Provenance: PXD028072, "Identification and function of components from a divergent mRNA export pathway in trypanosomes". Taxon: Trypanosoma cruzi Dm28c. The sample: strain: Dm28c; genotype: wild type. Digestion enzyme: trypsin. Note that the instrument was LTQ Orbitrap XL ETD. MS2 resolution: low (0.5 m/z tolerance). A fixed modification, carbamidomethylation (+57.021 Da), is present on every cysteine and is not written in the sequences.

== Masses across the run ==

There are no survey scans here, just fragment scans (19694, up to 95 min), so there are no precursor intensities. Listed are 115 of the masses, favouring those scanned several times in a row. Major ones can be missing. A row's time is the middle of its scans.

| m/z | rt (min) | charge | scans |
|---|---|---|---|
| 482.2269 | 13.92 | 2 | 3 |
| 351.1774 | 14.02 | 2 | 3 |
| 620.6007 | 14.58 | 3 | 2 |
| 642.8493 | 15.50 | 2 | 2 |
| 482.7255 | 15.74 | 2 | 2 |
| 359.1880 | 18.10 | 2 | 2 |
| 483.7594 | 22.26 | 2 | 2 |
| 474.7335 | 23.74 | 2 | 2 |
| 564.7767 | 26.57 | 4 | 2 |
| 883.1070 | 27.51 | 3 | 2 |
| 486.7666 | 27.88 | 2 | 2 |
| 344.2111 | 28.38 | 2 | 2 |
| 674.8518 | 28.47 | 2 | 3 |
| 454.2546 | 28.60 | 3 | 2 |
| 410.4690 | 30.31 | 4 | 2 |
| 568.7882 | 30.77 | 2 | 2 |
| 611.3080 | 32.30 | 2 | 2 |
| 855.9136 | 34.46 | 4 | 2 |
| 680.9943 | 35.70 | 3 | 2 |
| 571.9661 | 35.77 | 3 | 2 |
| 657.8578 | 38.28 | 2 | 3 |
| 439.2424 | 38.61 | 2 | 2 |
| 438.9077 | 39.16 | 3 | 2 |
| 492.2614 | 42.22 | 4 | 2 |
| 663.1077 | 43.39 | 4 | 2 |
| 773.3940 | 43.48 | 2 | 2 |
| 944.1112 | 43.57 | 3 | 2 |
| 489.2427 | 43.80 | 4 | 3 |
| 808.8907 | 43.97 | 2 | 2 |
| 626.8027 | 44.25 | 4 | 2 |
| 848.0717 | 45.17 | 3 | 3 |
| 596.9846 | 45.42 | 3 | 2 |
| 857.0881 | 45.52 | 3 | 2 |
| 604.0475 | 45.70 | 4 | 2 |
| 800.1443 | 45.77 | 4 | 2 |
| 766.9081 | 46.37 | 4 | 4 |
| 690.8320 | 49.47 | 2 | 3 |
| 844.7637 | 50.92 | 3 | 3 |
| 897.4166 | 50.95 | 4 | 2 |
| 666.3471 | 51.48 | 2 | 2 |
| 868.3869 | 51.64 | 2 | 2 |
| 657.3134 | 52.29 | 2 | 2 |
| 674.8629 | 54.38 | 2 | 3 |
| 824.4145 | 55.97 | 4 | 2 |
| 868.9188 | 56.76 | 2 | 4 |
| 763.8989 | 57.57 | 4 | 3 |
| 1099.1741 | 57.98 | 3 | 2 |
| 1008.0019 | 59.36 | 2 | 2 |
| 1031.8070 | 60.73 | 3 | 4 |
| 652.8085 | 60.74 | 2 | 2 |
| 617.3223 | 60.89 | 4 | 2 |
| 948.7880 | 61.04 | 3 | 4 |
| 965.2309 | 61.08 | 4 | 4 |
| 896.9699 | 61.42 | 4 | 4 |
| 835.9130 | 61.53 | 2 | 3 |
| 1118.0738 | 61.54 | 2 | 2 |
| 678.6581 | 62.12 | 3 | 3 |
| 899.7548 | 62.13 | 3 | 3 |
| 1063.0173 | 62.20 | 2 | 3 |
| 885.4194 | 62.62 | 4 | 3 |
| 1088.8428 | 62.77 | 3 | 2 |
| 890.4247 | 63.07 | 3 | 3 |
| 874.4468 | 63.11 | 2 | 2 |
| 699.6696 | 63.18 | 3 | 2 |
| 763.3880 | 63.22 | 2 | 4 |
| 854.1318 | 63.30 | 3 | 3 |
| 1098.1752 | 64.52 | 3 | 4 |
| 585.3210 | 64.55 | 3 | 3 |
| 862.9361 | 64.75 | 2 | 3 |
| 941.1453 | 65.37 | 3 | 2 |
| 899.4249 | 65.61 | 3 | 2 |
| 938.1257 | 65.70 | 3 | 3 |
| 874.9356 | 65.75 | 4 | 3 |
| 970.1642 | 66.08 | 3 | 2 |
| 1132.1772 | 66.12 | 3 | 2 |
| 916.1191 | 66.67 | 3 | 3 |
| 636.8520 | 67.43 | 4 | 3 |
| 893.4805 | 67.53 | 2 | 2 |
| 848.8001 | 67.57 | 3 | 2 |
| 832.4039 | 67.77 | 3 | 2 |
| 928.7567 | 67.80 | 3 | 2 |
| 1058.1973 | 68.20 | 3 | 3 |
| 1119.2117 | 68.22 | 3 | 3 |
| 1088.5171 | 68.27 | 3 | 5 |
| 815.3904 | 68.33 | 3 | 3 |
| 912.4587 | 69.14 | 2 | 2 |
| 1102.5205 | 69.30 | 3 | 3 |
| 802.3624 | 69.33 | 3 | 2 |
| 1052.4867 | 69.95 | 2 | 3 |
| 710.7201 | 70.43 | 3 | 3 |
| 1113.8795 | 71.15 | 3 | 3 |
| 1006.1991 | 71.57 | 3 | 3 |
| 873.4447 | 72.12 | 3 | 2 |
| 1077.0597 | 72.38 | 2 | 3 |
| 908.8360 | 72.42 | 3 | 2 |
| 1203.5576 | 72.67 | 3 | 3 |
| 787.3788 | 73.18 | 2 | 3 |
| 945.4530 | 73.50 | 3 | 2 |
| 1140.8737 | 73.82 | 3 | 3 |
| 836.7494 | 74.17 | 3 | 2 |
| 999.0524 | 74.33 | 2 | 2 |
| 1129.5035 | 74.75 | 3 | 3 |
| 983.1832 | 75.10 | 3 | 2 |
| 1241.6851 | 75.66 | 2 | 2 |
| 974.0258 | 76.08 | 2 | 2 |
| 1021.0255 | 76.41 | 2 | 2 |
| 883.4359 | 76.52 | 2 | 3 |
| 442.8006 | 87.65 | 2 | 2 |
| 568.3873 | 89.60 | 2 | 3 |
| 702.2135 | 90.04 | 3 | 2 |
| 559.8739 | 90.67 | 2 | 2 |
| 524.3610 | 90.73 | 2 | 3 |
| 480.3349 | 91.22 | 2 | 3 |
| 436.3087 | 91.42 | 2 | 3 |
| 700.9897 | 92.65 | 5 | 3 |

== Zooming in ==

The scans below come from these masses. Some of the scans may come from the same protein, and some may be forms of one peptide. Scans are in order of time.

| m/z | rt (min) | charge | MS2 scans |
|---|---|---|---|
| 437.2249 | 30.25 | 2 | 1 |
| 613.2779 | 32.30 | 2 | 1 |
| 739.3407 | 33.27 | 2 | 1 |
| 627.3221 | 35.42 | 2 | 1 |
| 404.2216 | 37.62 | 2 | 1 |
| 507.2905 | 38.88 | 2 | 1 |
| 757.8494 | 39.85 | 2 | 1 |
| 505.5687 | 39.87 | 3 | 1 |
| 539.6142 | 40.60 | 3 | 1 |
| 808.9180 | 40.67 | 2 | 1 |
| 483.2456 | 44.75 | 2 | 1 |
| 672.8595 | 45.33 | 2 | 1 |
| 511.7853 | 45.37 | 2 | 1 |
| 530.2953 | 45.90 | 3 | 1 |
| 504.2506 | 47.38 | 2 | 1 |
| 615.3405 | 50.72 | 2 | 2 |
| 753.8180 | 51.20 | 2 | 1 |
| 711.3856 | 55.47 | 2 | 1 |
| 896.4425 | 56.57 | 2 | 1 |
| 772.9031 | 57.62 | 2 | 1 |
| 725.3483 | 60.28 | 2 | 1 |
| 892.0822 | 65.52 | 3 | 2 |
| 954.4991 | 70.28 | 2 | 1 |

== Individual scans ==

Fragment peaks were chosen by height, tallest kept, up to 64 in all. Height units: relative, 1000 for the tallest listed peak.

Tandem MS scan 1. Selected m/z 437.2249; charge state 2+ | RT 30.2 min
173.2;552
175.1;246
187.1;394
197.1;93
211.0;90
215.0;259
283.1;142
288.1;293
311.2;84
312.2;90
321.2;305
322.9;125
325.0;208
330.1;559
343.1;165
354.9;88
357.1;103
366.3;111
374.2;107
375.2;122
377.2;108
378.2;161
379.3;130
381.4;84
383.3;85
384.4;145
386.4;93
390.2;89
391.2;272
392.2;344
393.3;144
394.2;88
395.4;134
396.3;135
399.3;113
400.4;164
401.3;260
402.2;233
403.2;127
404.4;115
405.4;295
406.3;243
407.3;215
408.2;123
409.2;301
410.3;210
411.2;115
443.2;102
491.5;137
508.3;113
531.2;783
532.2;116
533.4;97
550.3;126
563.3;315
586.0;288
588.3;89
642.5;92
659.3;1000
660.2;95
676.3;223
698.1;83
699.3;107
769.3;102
Ion assignments:
175.1: y1
288.1: y2
531.2: y4
659.3: y5
330.1: y5²⁺
215.0: b2
343.1: b3
699.3: b6
197.1: b2-H2O
325.0: b3-H2O
187.1: a2
532.2: y4 isotope
660.2: y5 isotope
Proposed sequence: DVQNEIR (confidence 0.60); other (confidence 0.40)
Protein: non-specific serine/threonine protein kinase (TCDM_00285, V5C224), if the peptide is right

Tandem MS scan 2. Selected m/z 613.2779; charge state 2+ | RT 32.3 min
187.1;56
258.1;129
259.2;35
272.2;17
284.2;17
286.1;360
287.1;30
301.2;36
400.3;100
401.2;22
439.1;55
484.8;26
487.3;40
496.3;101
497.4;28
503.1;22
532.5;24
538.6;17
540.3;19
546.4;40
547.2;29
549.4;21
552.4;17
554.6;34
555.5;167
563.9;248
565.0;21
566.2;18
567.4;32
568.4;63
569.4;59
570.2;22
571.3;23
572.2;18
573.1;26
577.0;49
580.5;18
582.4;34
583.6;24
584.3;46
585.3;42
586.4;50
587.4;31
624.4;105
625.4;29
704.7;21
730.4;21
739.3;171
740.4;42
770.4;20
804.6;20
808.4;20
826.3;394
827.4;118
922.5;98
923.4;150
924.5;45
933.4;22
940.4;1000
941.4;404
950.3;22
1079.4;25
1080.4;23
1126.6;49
Ion assignments:
439.1: y3
496.3: y4
624.4: y5
739.3: y6
826.3: y7
940.4: y8
1126.6: y9
563.9: y9²⁺
286.1: b2
400.3: b3
487.3: b4
730.4: b6
950.3: b8
1079.4: b9
808.4: y7-H2O
923.4: y8-NH3
584.3: b5-H2O
770.4: b7-NH3
933.4: b8-NH3
258.1: a2 or y2-H2O
922.5: y8-H2O or a8
401.2: b3 isotope
497.4: y4 isotope
625.4: y5 isotope
740.4: y6 isotope
827.4: y7 isotope
924.5: y8-NH3 isotope
941.4: y8 isotope
Proposed sequence: VWNSDQGYEK (confidence 0.99)
Protein: 9,11-endoperoxide prostaglandin H2 reductase (TCDM_00490, V5BBS9)

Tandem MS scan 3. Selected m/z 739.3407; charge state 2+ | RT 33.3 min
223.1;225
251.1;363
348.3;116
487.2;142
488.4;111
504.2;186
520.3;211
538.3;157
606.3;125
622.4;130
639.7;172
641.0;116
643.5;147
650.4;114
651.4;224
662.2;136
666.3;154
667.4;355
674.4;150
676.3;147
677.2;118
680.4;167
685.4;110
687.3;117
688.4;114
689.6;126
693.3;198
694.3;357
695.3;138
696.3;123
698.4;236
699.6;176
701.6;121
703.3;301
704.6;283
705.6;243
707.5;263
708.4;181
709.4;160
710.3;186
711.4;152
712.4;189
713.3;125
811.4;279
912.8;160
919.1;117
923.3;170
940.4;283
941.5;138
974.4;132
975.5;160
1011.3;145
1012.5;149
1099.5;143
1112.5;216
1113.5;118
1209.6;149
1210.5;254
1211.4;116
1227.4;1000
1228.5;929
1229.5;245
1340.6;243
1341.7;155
Ion assignments:
504.2: y4
667.4: y5
940.4: y7
1011.3: y8
1112.5: y9
1227.4: y10
1340.6: y11
251.1: b2
538.3: b5
698.4: b6
811.4: b7
974.4: b8
487.2: y4-NH3
1210.5: y10-NH3
520.3: b5-H2O
223.1: a2
941.5: y7 isotope
1113.5: y9 isotope
1211.4: y10-NH3 isotope
1228.5: y10 isotope
1341.7: y11 isotope
Proposed sequence: HIDTACIYNNEK (confidence 0.99)
Protein: a variant or close relative of 9,11-endoperoxide prostaglandin H2 reductase (TCDM_00490, V5BBS9)

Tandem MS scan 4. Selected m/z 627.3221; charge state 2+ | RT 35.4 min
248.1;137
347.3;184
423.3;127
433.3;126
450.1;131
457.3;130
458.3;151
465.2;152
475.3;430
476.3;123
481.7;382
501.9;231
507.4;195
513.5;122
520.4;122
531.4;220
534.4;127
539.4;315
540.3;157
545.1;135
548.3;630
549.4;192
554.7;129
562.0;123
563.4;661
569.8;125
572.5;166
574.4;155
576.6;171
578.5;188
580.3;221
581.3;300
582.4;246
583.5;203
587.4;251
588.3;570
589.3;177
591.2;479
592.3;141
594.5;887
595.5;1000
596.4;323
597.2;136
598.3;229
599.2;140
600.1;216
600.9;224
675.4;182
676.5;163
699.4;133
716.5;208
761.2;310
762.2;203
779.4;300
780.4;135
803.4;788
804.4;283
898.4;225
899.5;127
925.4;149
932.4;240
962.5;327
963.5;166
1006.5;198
Ion assignments:
248.1: y2
347.3: y3
475.3: y4
588.3: y5
716.5: y6
803.4: y7
932.4: y8
548.3: y9²⁺
779.4: b7
1006.5: b9
699.4: y6-NH3
476.3: y4 isotope
589.3: y5 isotope
780.4: b7 isotope
804.4: y7 isotope
Proposed sequence: GTYESQIQVTK (confidence 0.99)
Protein: FACT complex subunit (ECC02_005550, A0A7J6Y5Y4)

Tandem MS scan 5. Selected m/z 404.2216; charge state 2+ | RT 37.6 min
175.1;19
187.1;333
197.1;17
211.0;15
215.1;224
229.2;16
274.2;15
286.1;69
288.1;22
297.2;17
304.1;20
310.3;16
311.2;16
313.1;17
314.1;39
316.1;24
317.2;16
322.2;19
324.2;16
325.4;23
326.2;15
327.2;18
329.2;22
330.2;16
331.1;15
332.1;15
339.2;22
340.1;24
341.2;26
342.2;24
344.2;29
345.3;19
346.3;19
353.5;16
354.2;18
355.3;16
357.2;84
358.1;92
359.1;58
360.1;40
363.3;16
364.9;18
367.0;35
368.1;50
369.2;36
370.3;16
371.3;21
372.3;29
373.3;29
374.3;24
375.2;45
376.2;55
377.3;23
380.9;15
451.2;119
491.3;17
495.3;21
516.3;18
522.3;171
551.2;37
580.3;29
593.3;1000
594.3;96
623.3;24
Ion assignments:
451.2: y3
522.3: y4
593.3: y5
215.1: b2
357.2: b4
339.2: b4-H2O
187.1: a2
329.2: a4
594.3: y5 isotope
Proposed sequence: TLAAFER (confidence 0.99)
Protein: 9,11-endoperoxide prostaglandin H2 reductase (TCDM_00490, V5BBS9)

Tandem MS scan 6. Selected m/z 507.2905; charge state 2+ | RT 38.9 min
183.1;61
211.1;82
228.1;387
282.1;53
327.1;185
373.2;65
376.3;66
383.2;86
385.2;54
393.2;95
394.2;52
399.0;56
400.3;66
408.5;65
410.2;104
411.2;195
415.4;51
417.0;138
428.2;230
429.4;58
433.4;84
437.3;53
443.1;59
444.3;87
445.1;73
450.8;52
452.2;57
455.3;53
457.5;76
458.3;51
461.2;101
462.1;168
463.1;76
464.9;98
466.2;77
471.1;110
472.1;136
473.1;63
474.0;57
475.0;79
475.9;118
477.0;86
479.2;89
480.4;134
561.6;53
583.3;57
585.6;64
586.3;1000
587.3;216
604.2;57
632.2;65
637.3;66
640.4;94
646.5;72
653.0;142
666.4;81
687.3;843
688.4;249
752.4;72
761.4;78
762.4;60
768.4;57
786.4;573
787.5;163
Ion assignments:
586.3: y5
687.3: y6
786.4: y7
228.1: b2
327.1: b3
428.2: b4
768.4: y7-H2O
211.1: b2-NH3
410.2: b4-H2O
411.2: b4-NH3
429.4: b4 isotope
587.3: y5 isotope
688.4: y6 isotope
787.5: y7 isotope
Proposed sequence: LNVTPNSLR (confidence 0.99)
Protein: FACT complex subunit (ECC02_005550, A0A7J6Y5Y4)

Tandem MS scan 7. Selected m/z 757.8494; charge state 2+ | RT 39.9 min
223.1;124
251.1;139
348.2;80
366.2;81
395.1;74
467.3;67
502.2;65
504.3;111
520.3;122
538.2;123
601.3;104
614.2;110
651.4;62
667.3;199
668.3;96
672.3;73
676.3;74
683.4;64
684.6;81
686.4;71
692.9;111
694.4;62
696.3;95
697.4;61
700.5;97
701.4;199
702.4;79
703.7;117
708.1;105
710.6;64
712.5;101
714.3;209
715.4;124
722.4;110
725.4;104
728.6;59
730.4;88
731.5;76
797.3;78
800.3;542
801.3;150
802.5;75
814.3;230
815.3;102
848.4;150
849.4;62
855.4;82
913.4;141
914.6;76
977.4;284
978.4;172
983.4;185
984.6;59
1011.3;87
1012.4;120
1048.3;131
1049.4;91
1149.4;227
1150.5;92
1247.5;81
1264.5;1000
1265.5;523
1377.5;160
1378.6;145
Ion assignments:
504.3: y4
667.3: y5
814.3: y6
977.4: y7
1048.3: y8
1149.4: y9
1264.5: y10
1377.5: y11
251.1: b2
366.2: b3
467.3: b4
538.2: b5
848.4: b7
1011.3: b8
797.3: y6-NH3
348.2: b3-H2O
520.3: b5-H2O
683.4: b6-H2O
223.1: a2
983.4: a8
668.3: y5 isotope
815.3: y6 isotope
849.4: b7 isotope
978.4: y7 isotope
1049.4: y8 isotope
1150.5: y9 isotope
1265.5: y10 isotope
1378.6: y11 isotope
Proposed sequence: HIDTAYFYNNEK (confidence 0.99)
Protein: 9,11-endoperoxide prostaglandin H2 reductase (TCDM_00490, V5BBS9)

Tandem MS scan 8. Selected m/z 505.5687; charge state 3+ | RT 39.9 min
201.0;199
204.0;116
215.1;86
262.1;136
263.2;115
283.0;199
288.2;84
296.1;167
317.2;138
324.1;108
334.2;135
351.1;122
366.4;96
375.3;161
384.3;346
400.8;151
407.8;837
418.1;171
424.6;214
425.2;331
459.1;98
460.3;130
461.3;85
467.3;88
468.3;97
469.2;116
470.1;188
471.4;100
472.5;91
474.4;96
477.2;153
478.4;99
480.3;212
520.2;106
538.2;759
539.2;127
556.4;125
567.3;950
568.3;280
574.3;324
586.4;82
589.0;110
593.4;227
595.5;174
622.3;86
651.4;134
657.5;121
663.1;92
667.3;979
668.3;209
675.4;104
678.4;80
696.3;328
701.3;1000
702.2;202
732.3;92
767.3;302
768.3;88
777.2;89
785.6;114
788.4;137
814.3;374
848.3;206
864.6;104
The same neutral mass as scan 7, at another charge and at about the same time. The peaks in common include scan 7's b4, b5, b7, y5 and y6.
Ion assignments:
667.3: y5
334.2: y5²⁺
814.3: y6
407.8: y6²⁺
467.3: b4
538.2: b5
701.3: b6
351.1: b6²⁺
848.3: b7
425.2: b7²⁺
520.2: b5-H2O
539.2: b5 isotope
668.3: y5 isotope
702.2: b6 isotope
Proposed sequence: HIDTAYFYNNEK (confidence 0.90)
Protein: 9,11-endoperoxide prostaglandin H2 reductase (TCDM_00490, V5BBS9)

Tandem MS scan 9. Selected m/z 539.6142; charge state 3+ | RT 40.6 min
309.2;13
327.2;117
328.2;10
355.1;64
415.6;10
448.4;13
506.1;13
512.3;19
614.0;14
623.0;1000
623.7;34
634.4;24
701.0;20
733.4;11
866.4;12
Ion assignments:
634.4: y5
623.0: y10²⁺
355.1: b4-H2O
Proposed sequence: ESGVPREEVWVTTK (confidence 0.90)
Protein: 9,11-endoperoxide prostaglandin H2 reductase (TCDM_00490, V5BBS9)

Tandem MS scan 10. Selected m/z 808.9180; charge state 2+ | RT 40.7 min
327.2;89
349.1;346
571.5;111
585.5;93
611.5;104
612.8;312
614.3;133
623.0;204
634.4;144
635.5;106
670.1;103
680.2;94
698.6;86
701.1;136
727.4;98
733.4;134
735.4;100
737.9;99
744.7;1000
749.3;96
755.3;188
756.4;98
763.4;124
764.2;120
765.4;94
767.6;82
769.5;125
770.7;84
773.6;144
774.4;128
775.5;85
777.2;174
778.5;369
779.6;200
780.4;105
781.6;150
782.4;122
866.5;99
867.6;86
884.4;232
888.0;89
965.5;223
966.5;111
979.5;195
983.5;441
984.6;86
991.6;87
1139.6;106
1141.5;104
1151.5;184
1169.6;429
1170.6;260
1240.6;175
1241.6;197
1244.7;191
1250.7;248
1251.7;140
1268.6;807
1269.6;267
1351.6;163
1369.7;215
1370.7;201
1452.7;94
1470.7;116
Ion assignments:
349.1: y3
634.4: y5
733.4: y6
991.6: y8
1244.7: y10
623.0: y10²⁺
701.1: y12²⁺
744.7: y13²⁺
755.3: b7
884.4: b8
983.5: b9
1169.6: b10
1268.6: b11
1369.7: b12
1470.7: b13
866.5: b8-H2O
965.5: b9-H2O
1151.5: b10-H2O
1250.7: b11-H2O
1351.6: b12-H2O
1452.7: b13-H2O
1240.6: a11
756.4: b7 isotope
984.6: b9 isotope
1170.6: b10 isotope
1251.7: b11-H2O isotope
1269.6: b11 isotope
1370.7: b12 isotope
Proposed sequence: ESGVPREEVWVTTK (confidence 0.99)
Protein: 9,11-endoperoxide prostaglandin H2 reductase (TCDM_00490, V5BBS9)

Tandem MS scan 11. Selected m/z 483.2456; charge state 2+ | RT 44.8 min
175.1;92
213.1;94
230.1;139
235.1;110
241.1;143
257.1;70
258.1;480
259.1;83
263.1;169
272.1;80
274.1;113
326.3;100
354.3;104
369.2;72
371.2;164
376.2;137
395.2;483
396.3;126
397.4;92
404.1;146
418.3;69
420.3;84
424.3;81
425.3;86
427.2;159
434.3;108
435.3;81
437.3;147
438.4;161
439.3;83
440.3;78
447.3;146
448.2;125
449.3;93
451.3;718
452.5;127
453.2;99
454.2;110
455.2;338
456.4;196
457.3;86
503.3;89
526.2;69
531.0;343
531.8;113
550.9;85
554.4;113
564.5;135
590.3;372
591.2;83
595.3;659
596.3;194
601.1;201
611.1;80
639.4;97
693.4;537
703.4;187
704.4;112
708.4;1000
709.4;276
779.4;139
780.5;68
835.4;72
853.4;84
Ion assignments:
175.1: y1
395.2: y3
595.3: y5
708.4: y6
779.4: y7
258.1: b2
371.2: b3
230.1: a2
396.3: y3 isotope
596.3: y5 isotope
709.4: y6 isotope
780.5: y7 isotope
Proposed sequence: WAIEAGYR (confidence 0.99)
Protein: 9,11-endoperoxide prostaglandin H2 reductase (TCDM_00490, V5BBS9)

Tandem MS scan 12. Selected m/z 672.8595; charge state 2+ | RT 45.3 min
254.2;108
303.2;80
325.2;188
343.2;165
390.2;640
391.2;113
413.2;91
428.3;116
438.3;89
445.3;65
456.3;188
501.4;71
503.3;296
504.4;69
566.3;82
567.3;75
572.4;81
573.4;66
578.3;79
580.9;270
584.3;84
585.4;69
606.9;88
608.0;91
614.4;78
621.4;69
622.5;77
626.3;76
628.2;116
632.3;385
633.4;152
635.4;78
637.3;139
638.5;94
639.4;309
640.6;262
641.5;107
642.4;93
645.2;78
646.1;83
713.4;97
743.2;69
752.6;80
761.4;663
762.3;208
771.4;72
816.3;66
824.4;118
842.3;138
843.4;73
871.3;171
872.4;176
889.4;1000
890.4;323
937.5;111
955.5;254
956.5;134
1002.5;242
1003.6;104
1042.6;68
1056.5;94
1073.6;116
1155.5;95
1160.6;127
Ion assignments:
303.2: y2
390.2: y3
503.3: y4
632.3: y5
761.4: y6
889.4: y7
445.3: y7²⁺
1002.5: y8
1073.6: y9
1160.6: y10
580.9: y10²⁺
637.3: y11²⁺
343.2: b4
456.3: b5
584.3: b6
713.4: b7
842.3: b8
955.5: b9
1042.6: b10
614.4: y5-H2O
743.2: y6-H2O
872.4: y7-NH3
1056.5: y9-NH3
254.2: b3-H2O
325.2: b4-H2O
438.3: b5-H2O
566.3: b6-H2O
824.4: b8-H2O
937.5: b9-H2O
428.3: a5
391.2: y3 isotope
504.4: y4 isotope
633.4: y5 isotope
762.3: y6 isotope
843.4: b8 isotope
890.4: y7 isotope
956.5: b9 isotope
1003.6: y8 isotope
Proposed sequence: ALSAIQEEISQR (confidence 0.99)
Protein: FACT complex subunit (ECC02_005550, A0A7J6Y5Y4)

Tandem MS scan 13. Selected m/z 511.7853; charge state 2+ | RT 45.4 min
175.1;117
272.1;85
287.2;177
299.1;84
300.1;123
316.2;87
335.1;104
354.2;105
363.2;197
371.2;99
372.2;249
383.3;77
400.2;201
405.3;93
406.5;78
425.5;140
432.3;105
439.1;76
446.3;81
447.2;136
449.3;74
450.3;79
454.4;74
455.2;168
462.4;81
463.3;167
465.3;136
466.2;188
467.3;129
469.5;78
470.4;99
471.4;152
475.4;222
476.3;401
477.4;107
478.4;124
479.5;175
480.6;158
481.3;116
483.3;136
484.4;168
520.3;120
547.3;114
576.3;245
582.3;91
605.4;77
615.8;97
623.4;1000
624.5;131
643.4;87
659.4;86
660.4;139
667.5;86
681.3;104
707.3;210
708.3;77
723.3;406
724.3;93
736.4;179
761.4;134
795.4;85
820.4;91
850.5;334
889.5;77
Ion assignments:
175.1: y1
363.2: y3
476.3: y4
623.4: y5
736.4: y6
850.5: y7
287.2: b3
400.2: b4
547.3: b5
660.4: b6
761.4: b7
605.4: y5-H2O
383.3: b4-NH3
643.4: b6-NH3
477.4: y4 isotope
624.5: y5 isotope
Proposed sequence: TANIFLTSR (confidence 0.99)
Protein: non-specific serine/threonine protein kinase (TCDM_00285, V5C224)

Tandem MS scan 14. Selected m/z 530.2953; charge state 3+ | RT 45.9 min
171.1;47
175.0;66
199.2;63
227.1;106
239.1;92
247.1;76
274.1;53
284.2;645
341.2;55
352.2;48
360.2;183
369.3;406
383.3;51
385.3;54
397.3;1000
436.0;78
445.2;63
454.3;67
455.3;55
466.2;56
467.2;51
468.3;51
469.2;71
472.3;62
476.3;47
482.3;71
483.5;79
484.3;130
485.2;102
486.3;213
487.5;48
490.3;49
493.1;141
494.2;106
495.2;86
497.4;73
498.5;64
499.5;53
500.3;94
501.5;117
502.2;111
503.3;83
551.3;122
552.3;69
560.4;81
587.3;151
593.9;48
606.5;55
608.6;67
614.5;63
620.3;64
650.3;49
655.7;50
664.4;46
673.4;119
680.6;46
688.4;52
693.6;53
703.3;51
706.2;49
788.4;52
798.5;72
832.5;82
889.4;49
Ion assignments:
175.0: y1
385.3: y3
587.3: y5
788.4: b7
889.4: b8
445.2: b8²⁺
486.3: y4 or y9²⁺
Proposed sequence: DYNKPAVTLTTIPR (confidence 0.80); other (confidence 0.20)
Protein: FACT complex subunit (ECC02_005550, A0A7J6Y5Y4), if the peptide is right

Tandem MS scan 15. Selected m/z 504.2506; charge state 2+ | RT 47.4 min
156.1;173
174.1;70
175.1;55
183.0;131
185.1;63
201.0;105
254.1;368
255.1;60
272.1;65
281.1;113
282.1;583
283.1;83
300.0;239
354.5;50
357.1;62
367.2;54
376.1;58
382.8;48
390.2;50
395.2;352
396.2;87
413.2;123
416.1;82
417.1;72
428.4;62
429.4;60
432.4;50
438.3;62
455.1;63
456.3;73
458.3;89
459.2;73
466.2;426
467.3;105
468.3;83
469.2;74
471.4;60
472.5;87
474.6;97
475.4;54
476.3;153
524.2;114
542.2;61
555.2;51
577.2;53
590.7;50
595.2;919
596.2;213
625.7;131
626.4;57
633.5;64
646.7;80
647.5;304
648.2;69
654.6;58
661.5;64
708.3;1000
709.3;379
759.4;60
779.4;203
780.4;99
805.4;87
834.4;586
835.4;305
Compared with scan 11, the neutral mass is about 42.01 Da heavier. The peaks in common include scan 11's y1, y3, y5, y6 and y7. Shifted by that mass: scan 11's b2 to 300.0, b3 to 413.2.
Ion assignments:
175.1: y1
395.2: y3
466.2: y4
595.2: y5
708.3: y6
779.4: y7
390.2: y7²⁺
300.0: b2
413.2: b3
542.2: b4
577.2: y5-H2O
282.1: b2-H2O
524.2: b4-H2O
201.0: a1
272.1: a2
805.4: a7
396.2: y3 isotope
467.3: y4 isotope
596.2: y5 isotope
709.3: y6 isotope
780.4: y7 isotope
Proposed sequence: (ac)-WAIEAGYR (confidence 0.80); other (confidence 0.20)
Protein: 9,11-endoperoxide prostaglandin H2 reductase (TCDM_00490, V5BBS9), if the peptide is right

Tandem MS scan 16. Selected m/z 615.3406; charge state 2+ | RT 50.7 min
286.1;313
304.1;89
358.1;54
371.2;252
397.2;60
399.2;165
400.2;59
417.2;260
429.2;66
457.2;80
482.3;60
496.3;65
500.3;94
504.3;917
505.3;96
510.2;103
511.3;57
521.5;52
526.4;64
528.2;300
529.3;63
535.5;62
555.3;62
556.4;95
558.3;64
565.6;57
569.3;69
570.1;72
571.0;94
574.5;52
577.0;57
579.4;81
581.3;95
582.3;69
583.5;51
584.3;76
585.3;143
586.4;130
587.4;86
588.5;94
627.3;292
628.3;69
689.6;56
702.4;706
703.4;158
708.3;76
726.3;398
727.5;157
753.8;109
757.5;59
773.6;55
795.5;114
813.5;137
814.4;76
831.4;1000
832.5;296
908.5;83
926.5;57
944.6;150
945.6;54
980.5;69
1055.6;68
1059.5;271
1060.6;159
Ion assignments:
304.1: y2
417.2: y3
504.3: y4
702.4: y6
831.4: y7
944.6: y8
1059.5: y9
286.1: b3
399.2: b4
528.2: b5
627.3: b6
726.3: b7
813.5: b8
1055.6: b10
585.3: y5-H2O
510.2: b5-H2O
708.3: b7-H2O
908.5: b9-H2O
371.2: a4
505.3: y4 isotope
529.3: b5 isotope
628.3: b6 isotope
703.4: y6 isotope
727.5: b7 isotope
832.5: y7 isotope
945.6: y8 isotope
1060.6: y9 isotope
Proposed sequence: VADIEVVSLER (confidence 0.99)
Protein: FACT complex subunit (ECC02_005550, A0A7J6Y5Y4)

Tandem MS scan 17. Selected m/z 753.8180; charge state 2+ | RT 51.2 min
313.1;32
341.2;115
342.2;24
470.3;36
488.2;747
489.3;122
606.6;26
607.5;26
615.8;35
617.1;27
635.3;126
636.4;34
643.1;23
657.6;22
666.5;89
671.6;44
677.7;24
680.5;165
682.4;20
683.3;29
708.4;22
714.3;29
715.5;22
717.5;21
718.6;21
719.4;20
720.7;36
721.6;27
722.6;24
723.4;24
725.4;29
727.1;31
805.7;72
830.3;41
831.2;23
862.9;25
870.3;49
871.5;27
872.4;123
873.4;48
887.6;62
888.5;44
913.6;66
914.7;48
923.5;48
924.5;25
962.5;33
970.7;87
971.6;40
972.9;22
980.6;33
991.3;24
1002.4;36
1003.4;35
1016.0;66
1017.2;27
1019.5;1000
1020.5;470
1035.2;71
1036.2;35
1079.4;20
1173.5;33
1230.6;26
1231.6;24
Ion assignments:
488.2: y5
635.3: y6
725.4: b7
872.4: b8
1019.5: b9
1173.5: b11
1230.6: b12
470.3: y5-H2O
708.4: b7-NH3
1002.4: b9-NH3
680.5: y13²⁺ or b13²⁺
489.3: y5 isotope
636.4: y6 isotope
873.4: b8 isotope
1020.5: b9 isotope
1231.6: b12 isotope
Proposed sequence: FGGHPDNFFPGGEE (confidence 0.90)
Protein: a variant or close relative of 9,11-endoperoxide prostaglandin H2 reductase (TCDM_00490, V5BBS9)

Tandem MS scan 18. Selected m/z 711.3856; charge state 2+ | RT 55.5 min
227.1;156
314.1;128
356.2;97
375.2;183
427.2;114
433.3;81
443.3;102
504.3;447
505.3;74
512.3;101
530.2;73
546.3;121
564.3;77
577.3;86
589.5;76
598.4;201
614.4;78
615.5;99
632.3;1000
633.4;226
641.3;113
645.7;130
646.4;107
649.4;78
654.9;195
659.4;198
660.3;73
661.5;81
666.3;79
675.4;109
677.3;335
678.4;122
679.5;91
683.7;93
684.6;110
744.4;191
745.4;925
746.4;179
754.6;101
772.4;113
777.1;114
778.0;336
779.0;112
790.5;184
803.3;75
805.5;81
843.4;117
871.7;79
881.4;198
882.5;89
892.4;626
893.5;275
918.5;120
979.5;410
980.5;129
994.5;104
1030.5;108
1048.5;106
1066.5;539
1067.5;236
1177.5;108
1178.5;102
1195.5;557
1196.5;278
Ion assignments:
375.2: y3
504.3: y4
632.3: y5
745.4: y6
892.4: y7
979.5: y8
1066.5: y9
1195.5: y10
598.4: y10²⁺
654.9: y11²⁺
227.1: b2
356.2: b3
443.3: b4
530.2: b5
677.3: b6
790.5: b7
918.5: b8
614.4: y5-H2O
1048.5: y9-H2O
1177.5: y10-H2O
589.5: y10-H2O²⁺
512.3: b5-H2O
659.4: b6-H2O
772.4: b7-H2O
1030.5: b9-NH3
649.4: a6
505.3: y4 isotope
633.4: y5 isotope
678.4: b6 isotope
746.4: y6 isotope
893.5: y7 isotope
980.5: y8 isotope
1067.5: y9 isotope
1196.5: y10 isotope
Proposed sequence: ILESSFIQESLR (confidence 0.99)
Protein: non-specific serine/threonine protein kinase (TCDM_00285, V5C224)

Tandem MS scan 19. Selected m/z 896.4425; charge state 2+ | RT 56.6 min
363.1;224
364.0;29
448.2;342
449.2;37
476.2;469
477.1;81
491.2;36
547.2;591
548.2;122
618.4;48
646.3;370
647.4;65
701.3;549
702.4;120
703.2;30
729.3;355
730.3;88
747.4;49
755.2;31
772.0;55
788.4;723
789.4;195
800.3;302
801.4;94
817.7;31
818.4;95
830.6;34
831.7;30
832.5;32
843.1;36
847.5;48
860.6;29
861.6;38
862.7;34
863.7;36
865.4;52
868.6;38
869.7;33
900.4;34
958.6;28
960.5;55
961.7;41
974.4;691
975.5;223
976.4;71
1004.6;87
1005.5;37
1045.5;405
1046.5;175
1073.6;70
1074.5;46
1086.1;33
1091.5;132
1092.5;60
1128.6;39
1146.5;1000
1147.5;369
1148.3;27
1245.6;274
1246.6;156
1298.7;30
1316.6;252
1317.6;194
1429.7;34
Ion assignments:
491.2: y5
701.3: y7
788.4: y8
974.4: y9
1045.5: y10
1146.5: y11
1245.6: y12
1316.6: y13
1429.7: y14
363.1: b3
476.2: b4
547.2: b5
646.3: b6
747.4: b7
818.4: b8
1004.6: b9
1091.5: b10
1128.6: y11-H2O
1298.7: y13-H2O
729.3: b7-H2O
800.3: b8-H2O
1073.6: b10-H2O
448.2: a4
618.4: a6
364.0: b3 isotope
477.1: b4 isotope
548.2: b5 isotope
647.4: b6 isotope
702.4: y7 isotope
789.4: y8 isotope
975.5: y9 isotope
1005.5: b9 isotope
1046.5: y10 isotope
1092.5: b10 isotope
1147.5: y11 isotope
1246.6: y12 isotope
1317.6: y13 isotope
Proposed sequence: (pyro)-QHNIAVTAWSPLGSGDR (confidence 0.99)
Protein: a variant or close relative of 9,11-endoperoxide prostaglandin H2 reductase (TCDM_00490, V5BBS9)

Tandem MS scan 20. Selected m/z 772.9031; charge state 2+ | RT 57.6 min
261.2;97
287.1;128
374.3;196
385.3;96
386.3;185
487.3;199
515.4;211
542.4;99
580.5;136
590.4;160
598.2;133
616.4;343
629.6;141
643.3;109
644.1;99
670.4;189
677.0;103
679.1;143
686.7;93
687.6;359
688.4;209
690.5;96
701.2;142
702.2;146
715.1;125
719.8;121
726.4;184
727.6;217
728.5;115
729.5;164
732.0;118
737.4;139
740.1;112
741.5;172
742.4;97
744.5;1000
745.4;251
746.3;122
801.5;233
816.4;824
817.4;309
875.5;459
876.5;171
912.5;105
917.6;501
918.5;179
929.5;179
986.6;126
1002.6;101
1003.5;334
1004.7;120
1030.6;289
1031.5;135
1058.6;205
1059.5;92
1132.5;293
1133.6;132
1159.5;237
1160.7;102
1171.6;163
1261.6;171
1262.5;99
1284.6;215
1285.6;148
Ion assignments:
261.2: y2
374.3: y3
487.3: y4
616.4: y5
687.6: y6
744.5: y7
875.5: y8
1003.5: y9
1132.5: y10
1261.6: y11
542.4: b5
670.4: b6
801.5: b7
929.5: b9
1058.6: b10
1171.6: b11
1284.6: b12
726.4: y7-H2O
986.6: y9-NH3
912.5: b9-NH3
385.3: a4
1030.6: a10
688.4: y6 isotope
745.4: y7 isotope
876.5: y8 isotope
1004.7: y9 isotope
1059.5: b10 isotope
1133.6: y10 isotope
1262.5: y11 isotope
1285.6: b12 isotope
Proposed sequence: GILEEQMGAELLNK (confidence 0.99)
Protein: non-specific serine/threonine protein kinase (TCDM_00285, V5C224)

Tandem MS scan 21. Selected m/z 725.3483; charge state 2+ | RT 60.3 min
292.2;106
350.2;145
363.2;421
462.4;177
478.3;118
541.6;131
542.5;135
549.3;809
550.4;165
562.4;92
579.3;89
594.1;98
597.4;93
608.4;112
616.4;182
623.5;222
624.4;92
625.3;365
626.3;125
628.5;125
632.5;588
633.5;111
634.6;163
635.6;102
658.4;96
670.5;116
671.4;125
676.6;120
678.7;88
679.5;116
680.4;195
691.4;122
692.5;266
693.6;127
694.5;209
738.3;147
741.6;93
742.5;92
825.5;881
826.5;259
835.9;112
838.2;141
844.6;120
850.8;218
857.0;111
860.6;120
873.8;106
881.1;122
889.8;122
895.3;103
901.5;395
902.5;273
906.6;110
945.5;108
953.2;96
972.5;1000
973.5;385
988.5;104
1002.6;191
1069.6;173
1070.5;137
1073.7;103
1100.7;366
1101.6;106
Ion assignments:
363.2: y3
462.4: y4
549.3: y5
825.5: y7
972.5: y8
1100.7: y9
632.5: y10²⁺
350.2: b3
478.3: b4
625.3: b5
738.3: b6
901.5: b7
988.5: b8
1069.6: b9-H2O
597.4: a5
550.4: y5 isotope
626.3: b5 isotope
826.5: y7 isotope
902.5: b7 isotope
973.5: y8 isotope
1101.6: y9 isotope
Proposed sequence: DAYQFLYSVSEK (confidence 0.99)
Protein: FACT complex subunit (ECC02_005550, A0A7J6Y5Y4)

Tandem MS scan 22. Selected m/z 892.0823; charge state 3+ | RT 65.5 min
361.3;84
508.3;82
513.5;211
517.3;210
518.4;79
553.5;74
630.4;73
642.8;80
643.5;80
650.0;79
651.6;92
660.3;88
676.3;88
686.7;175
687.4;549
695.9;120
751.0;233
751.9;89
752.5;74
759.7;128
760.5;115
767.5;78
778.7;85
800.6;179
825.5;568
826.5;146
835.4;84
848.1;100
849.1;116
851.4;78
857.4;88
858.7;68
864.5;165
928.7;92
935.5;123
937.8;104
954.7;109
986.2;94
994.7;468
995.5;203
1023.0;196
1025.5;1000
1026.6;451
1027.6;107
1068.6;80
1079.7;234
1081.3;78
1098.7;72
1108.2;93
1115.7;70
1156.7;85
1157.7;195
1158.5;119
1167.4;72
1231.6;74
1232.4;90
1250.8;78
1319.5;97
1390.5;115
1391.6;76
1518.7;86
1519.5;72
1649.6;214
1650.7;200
Ion assignments:
361.3: y2
517.3: y4
630.4: y5
687.4: y6
1025.5: y9
513.5: y9²⁺
1156.7: y10
642.8: y11²⁺
954.7: y17²⁺
508.3: b4
1232.4: b10
1319.5: b11
660.3: b11²⁺
1390.5: b12
695.9: b12²⁺
1518.7: b13
759.7: b13²⁺
1649.6: b14
825.5: b14²⁺
937.8: b16²⁺
994.7: b17²⁺
1023.0: b18²⁺
1079.7: b19²⁺
1108.2: b20²⁺
1157.7: b21²⁺
1250.8: b22²⁺
518.4: y4 isotope
1026.6: y9 isotope
1391.6: b12 isotope
1519.5: b13 isotope
1650.7: b14 isotope
Proposed sequence: CN(-nh3)YSCVTLHNSAQMPQLGLGVWR (confidence 0.60); CNYSCVTLHN(-nh3)SAQMPQLGLGVWR (confidence 0.05); other (confidence 0.35)
Protein: 9,11-endoperoxide prostaglandin H2 reductase (TCDM_00490, V5BBS9), if the peptide is right

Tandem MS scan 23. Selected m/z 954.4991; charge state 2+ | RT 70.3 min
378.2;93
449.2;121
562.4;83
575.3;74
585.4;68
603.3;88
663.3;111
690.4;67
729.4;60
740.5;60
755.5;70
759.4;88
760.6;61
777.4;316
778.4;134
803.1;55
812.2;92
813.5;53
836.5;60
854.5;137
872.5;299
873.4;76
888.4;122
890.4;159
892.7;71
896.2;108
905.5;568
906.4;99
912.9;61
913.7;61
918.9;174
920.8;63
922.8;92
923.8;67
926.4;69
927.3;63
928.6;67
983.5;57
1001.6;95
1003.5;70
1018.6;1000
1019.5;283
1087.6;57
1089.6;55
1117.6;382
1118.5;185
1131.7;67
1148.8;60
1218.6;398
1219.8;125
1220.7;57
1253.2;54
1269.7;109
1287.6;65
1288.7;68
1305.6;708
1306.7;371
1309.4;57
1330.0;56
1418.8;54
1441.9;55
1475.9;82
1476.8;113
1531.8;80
Ion assignments:
378.2: y3
449.2: y4
562.4: y5
663.3: y6
777.4: y7
905.5: y8
1018.6: y9
1117.6: y10
1218.6: y11
1305.6: y12
1418.8: y13
1475.9: y14
812.2: y15²⁺
603.3: b6
690.4: b7
890.4: b9
1003.5: b10
1131.7: b11
759.4: y7-H2O
888.4: y8-NH3
1001.6: y9-NH3
1287.6: y12-H2O
729.4: y14-H2O²⁺
872.5: b9-H2O
575.3: a6
778.4: y7 isotope
906.4: y8 isotope
1019.5: y9 isotope
1118.5: y10 isotope
1306.7: y12 isotope
Proposed sequence: LGDFGISTVLQNTLACAK (confidence 0.99)
Protein: non-specific serine/threonine protein kinase (TCDM_00285, V5C224)

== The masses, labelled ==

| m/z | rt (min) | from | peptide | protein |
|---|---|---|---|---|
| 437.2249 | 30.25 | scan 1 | DVQNEIR (uncertain) | non-specific serine/threonine protein kinase (V5C224), if the peptide is right |
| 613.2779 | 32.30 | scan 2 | VWNSDQGYEK | 9,11-endoperoxide prostaglandin H2 reductase (V5BBS9) |
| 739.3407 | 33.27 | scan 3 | HIDTACIYNNEK | a variant or close relative of 9,11-endoperoxide prostaglandin H2 reductase (V5BBS9) |
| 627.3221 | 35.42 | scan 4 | GTYESQIQVTK | FACT complex subunit (A0A7J6Y5Y4) |
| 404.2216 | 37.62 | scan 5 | TLAAFER | 9,11-endoperoxide prostaglandin H2 reductase (V5BBS9) |
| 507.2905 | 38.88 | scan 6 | LNVTPNSLR | FACT complex subunit (A0A7J6Y5Y4) |
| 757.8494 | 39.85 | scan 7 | HIDTAYFYNNEK | 9,11-endoperoxide prostaglandin H2 reductase (V5BBS9) |
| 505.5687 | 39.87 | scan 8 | HIDTAYFYNNEK | 9,11-endoperoxide prostaglandin H2 reductase (V5BBS9) |
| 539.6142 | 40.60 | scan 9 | ESGVPREEVWVTTK | 9,11-endoperoxide prostaglandin H2 reductase (V5BBS9) |
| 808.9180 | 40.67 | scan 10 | ESGVPREEVWVTTK | 9,11-endoperoxide prostaglandin H2 reductase (V5BBS9) |
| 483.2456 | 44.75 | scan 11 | WAIEAGYR | 9,11-endoperoxide prostaglandin H2 reductase (V5BBS9) |
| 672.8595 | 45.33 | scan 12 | ALSAIQEEISQR | FACT complex subunit (A0A7J6Y5Y4) |
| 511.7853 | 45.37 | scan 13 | TANIFLTSR | non-specific serine/threonine protein kinase (V5C224) |
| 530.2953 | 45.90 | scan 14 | DYNKPAVTLTTIPR (uncertain) | FACT complex subunit (A0A7J6Y5Y4), if the peptide is right |
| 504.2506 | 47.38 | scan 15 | (ac)-WAIEAGYR (uncertain) | 9,11-endoperoxide prostaglandin H2 reductase (V5BBS9), if the peptide is right |
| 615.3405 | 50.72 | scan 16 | VADIEVVSLER | FACT complex subunit (A0A7J6Y5Y4) |
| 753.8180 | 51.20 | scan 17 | FGGHPDNFFPGGEE | a variant or close relative of 9,11-endoperoxide prostaglandin H2 reductase (V5BBS9) |
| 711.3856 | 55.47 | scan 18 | ILESSFIQESLR | non-specific serine/threonine protein kinase (V5C224) |
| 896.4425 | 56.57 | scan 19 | (pyro)-QHNIAVTAWSPLGSGDR | a variant or close relative of 9,11-endoperoxide prostaglandin H2 reductase (V5BBS9) |
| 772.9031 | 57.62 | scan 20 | GILEEQMGAELLNK | non-specific serine/threonine protein kinase (V5C224) |
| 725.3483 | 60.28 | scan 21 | DAYQFLYSVSEK | FACT complex subunit (A0A7J6Y5Y4) |
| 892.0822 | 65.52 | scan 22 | CN(-nh3)YSCVTLHNSAQMPQLGLGVWR (uncertain) | 9,11-endoperoxide prostaglandin H2 reductase (V5BBS9), if the peptide is right |
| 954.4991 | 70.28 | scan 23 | LGDFGISTVLQNTLACAK | non-specific serine/threonine protein kinase (V5C224) |

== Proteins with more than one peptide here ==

- Scans 2, 3, 5, 7, 8, 9, 10, 11, 17 and 19: 8 peptides of 9,11-endoperoxide prostaglandin H2 reductase (TCDM_00490, V5BBS9) or of its close relatives. Scans 15 and 22 may belong here too.
- Scans 4, 6, 12, 16 and 21: 5 peptides of FACT complex subunit (ECC02_005550, A0A7J6Y5Y4). These scans cover residues 232-243, 275-285, 327-338, 655-663 and 840-850 of its 1052 residues. Scan 14 may belong here too.
- Scans 13, 18, 20 and 23: 4 peptides of non-specific serine/threonine protein kinase (TCDM_00285, V5C224). These scans cover residues 151-159, 164-181, 272-283 and 437-450 of its 500 residues. Scan 1 may belong here too.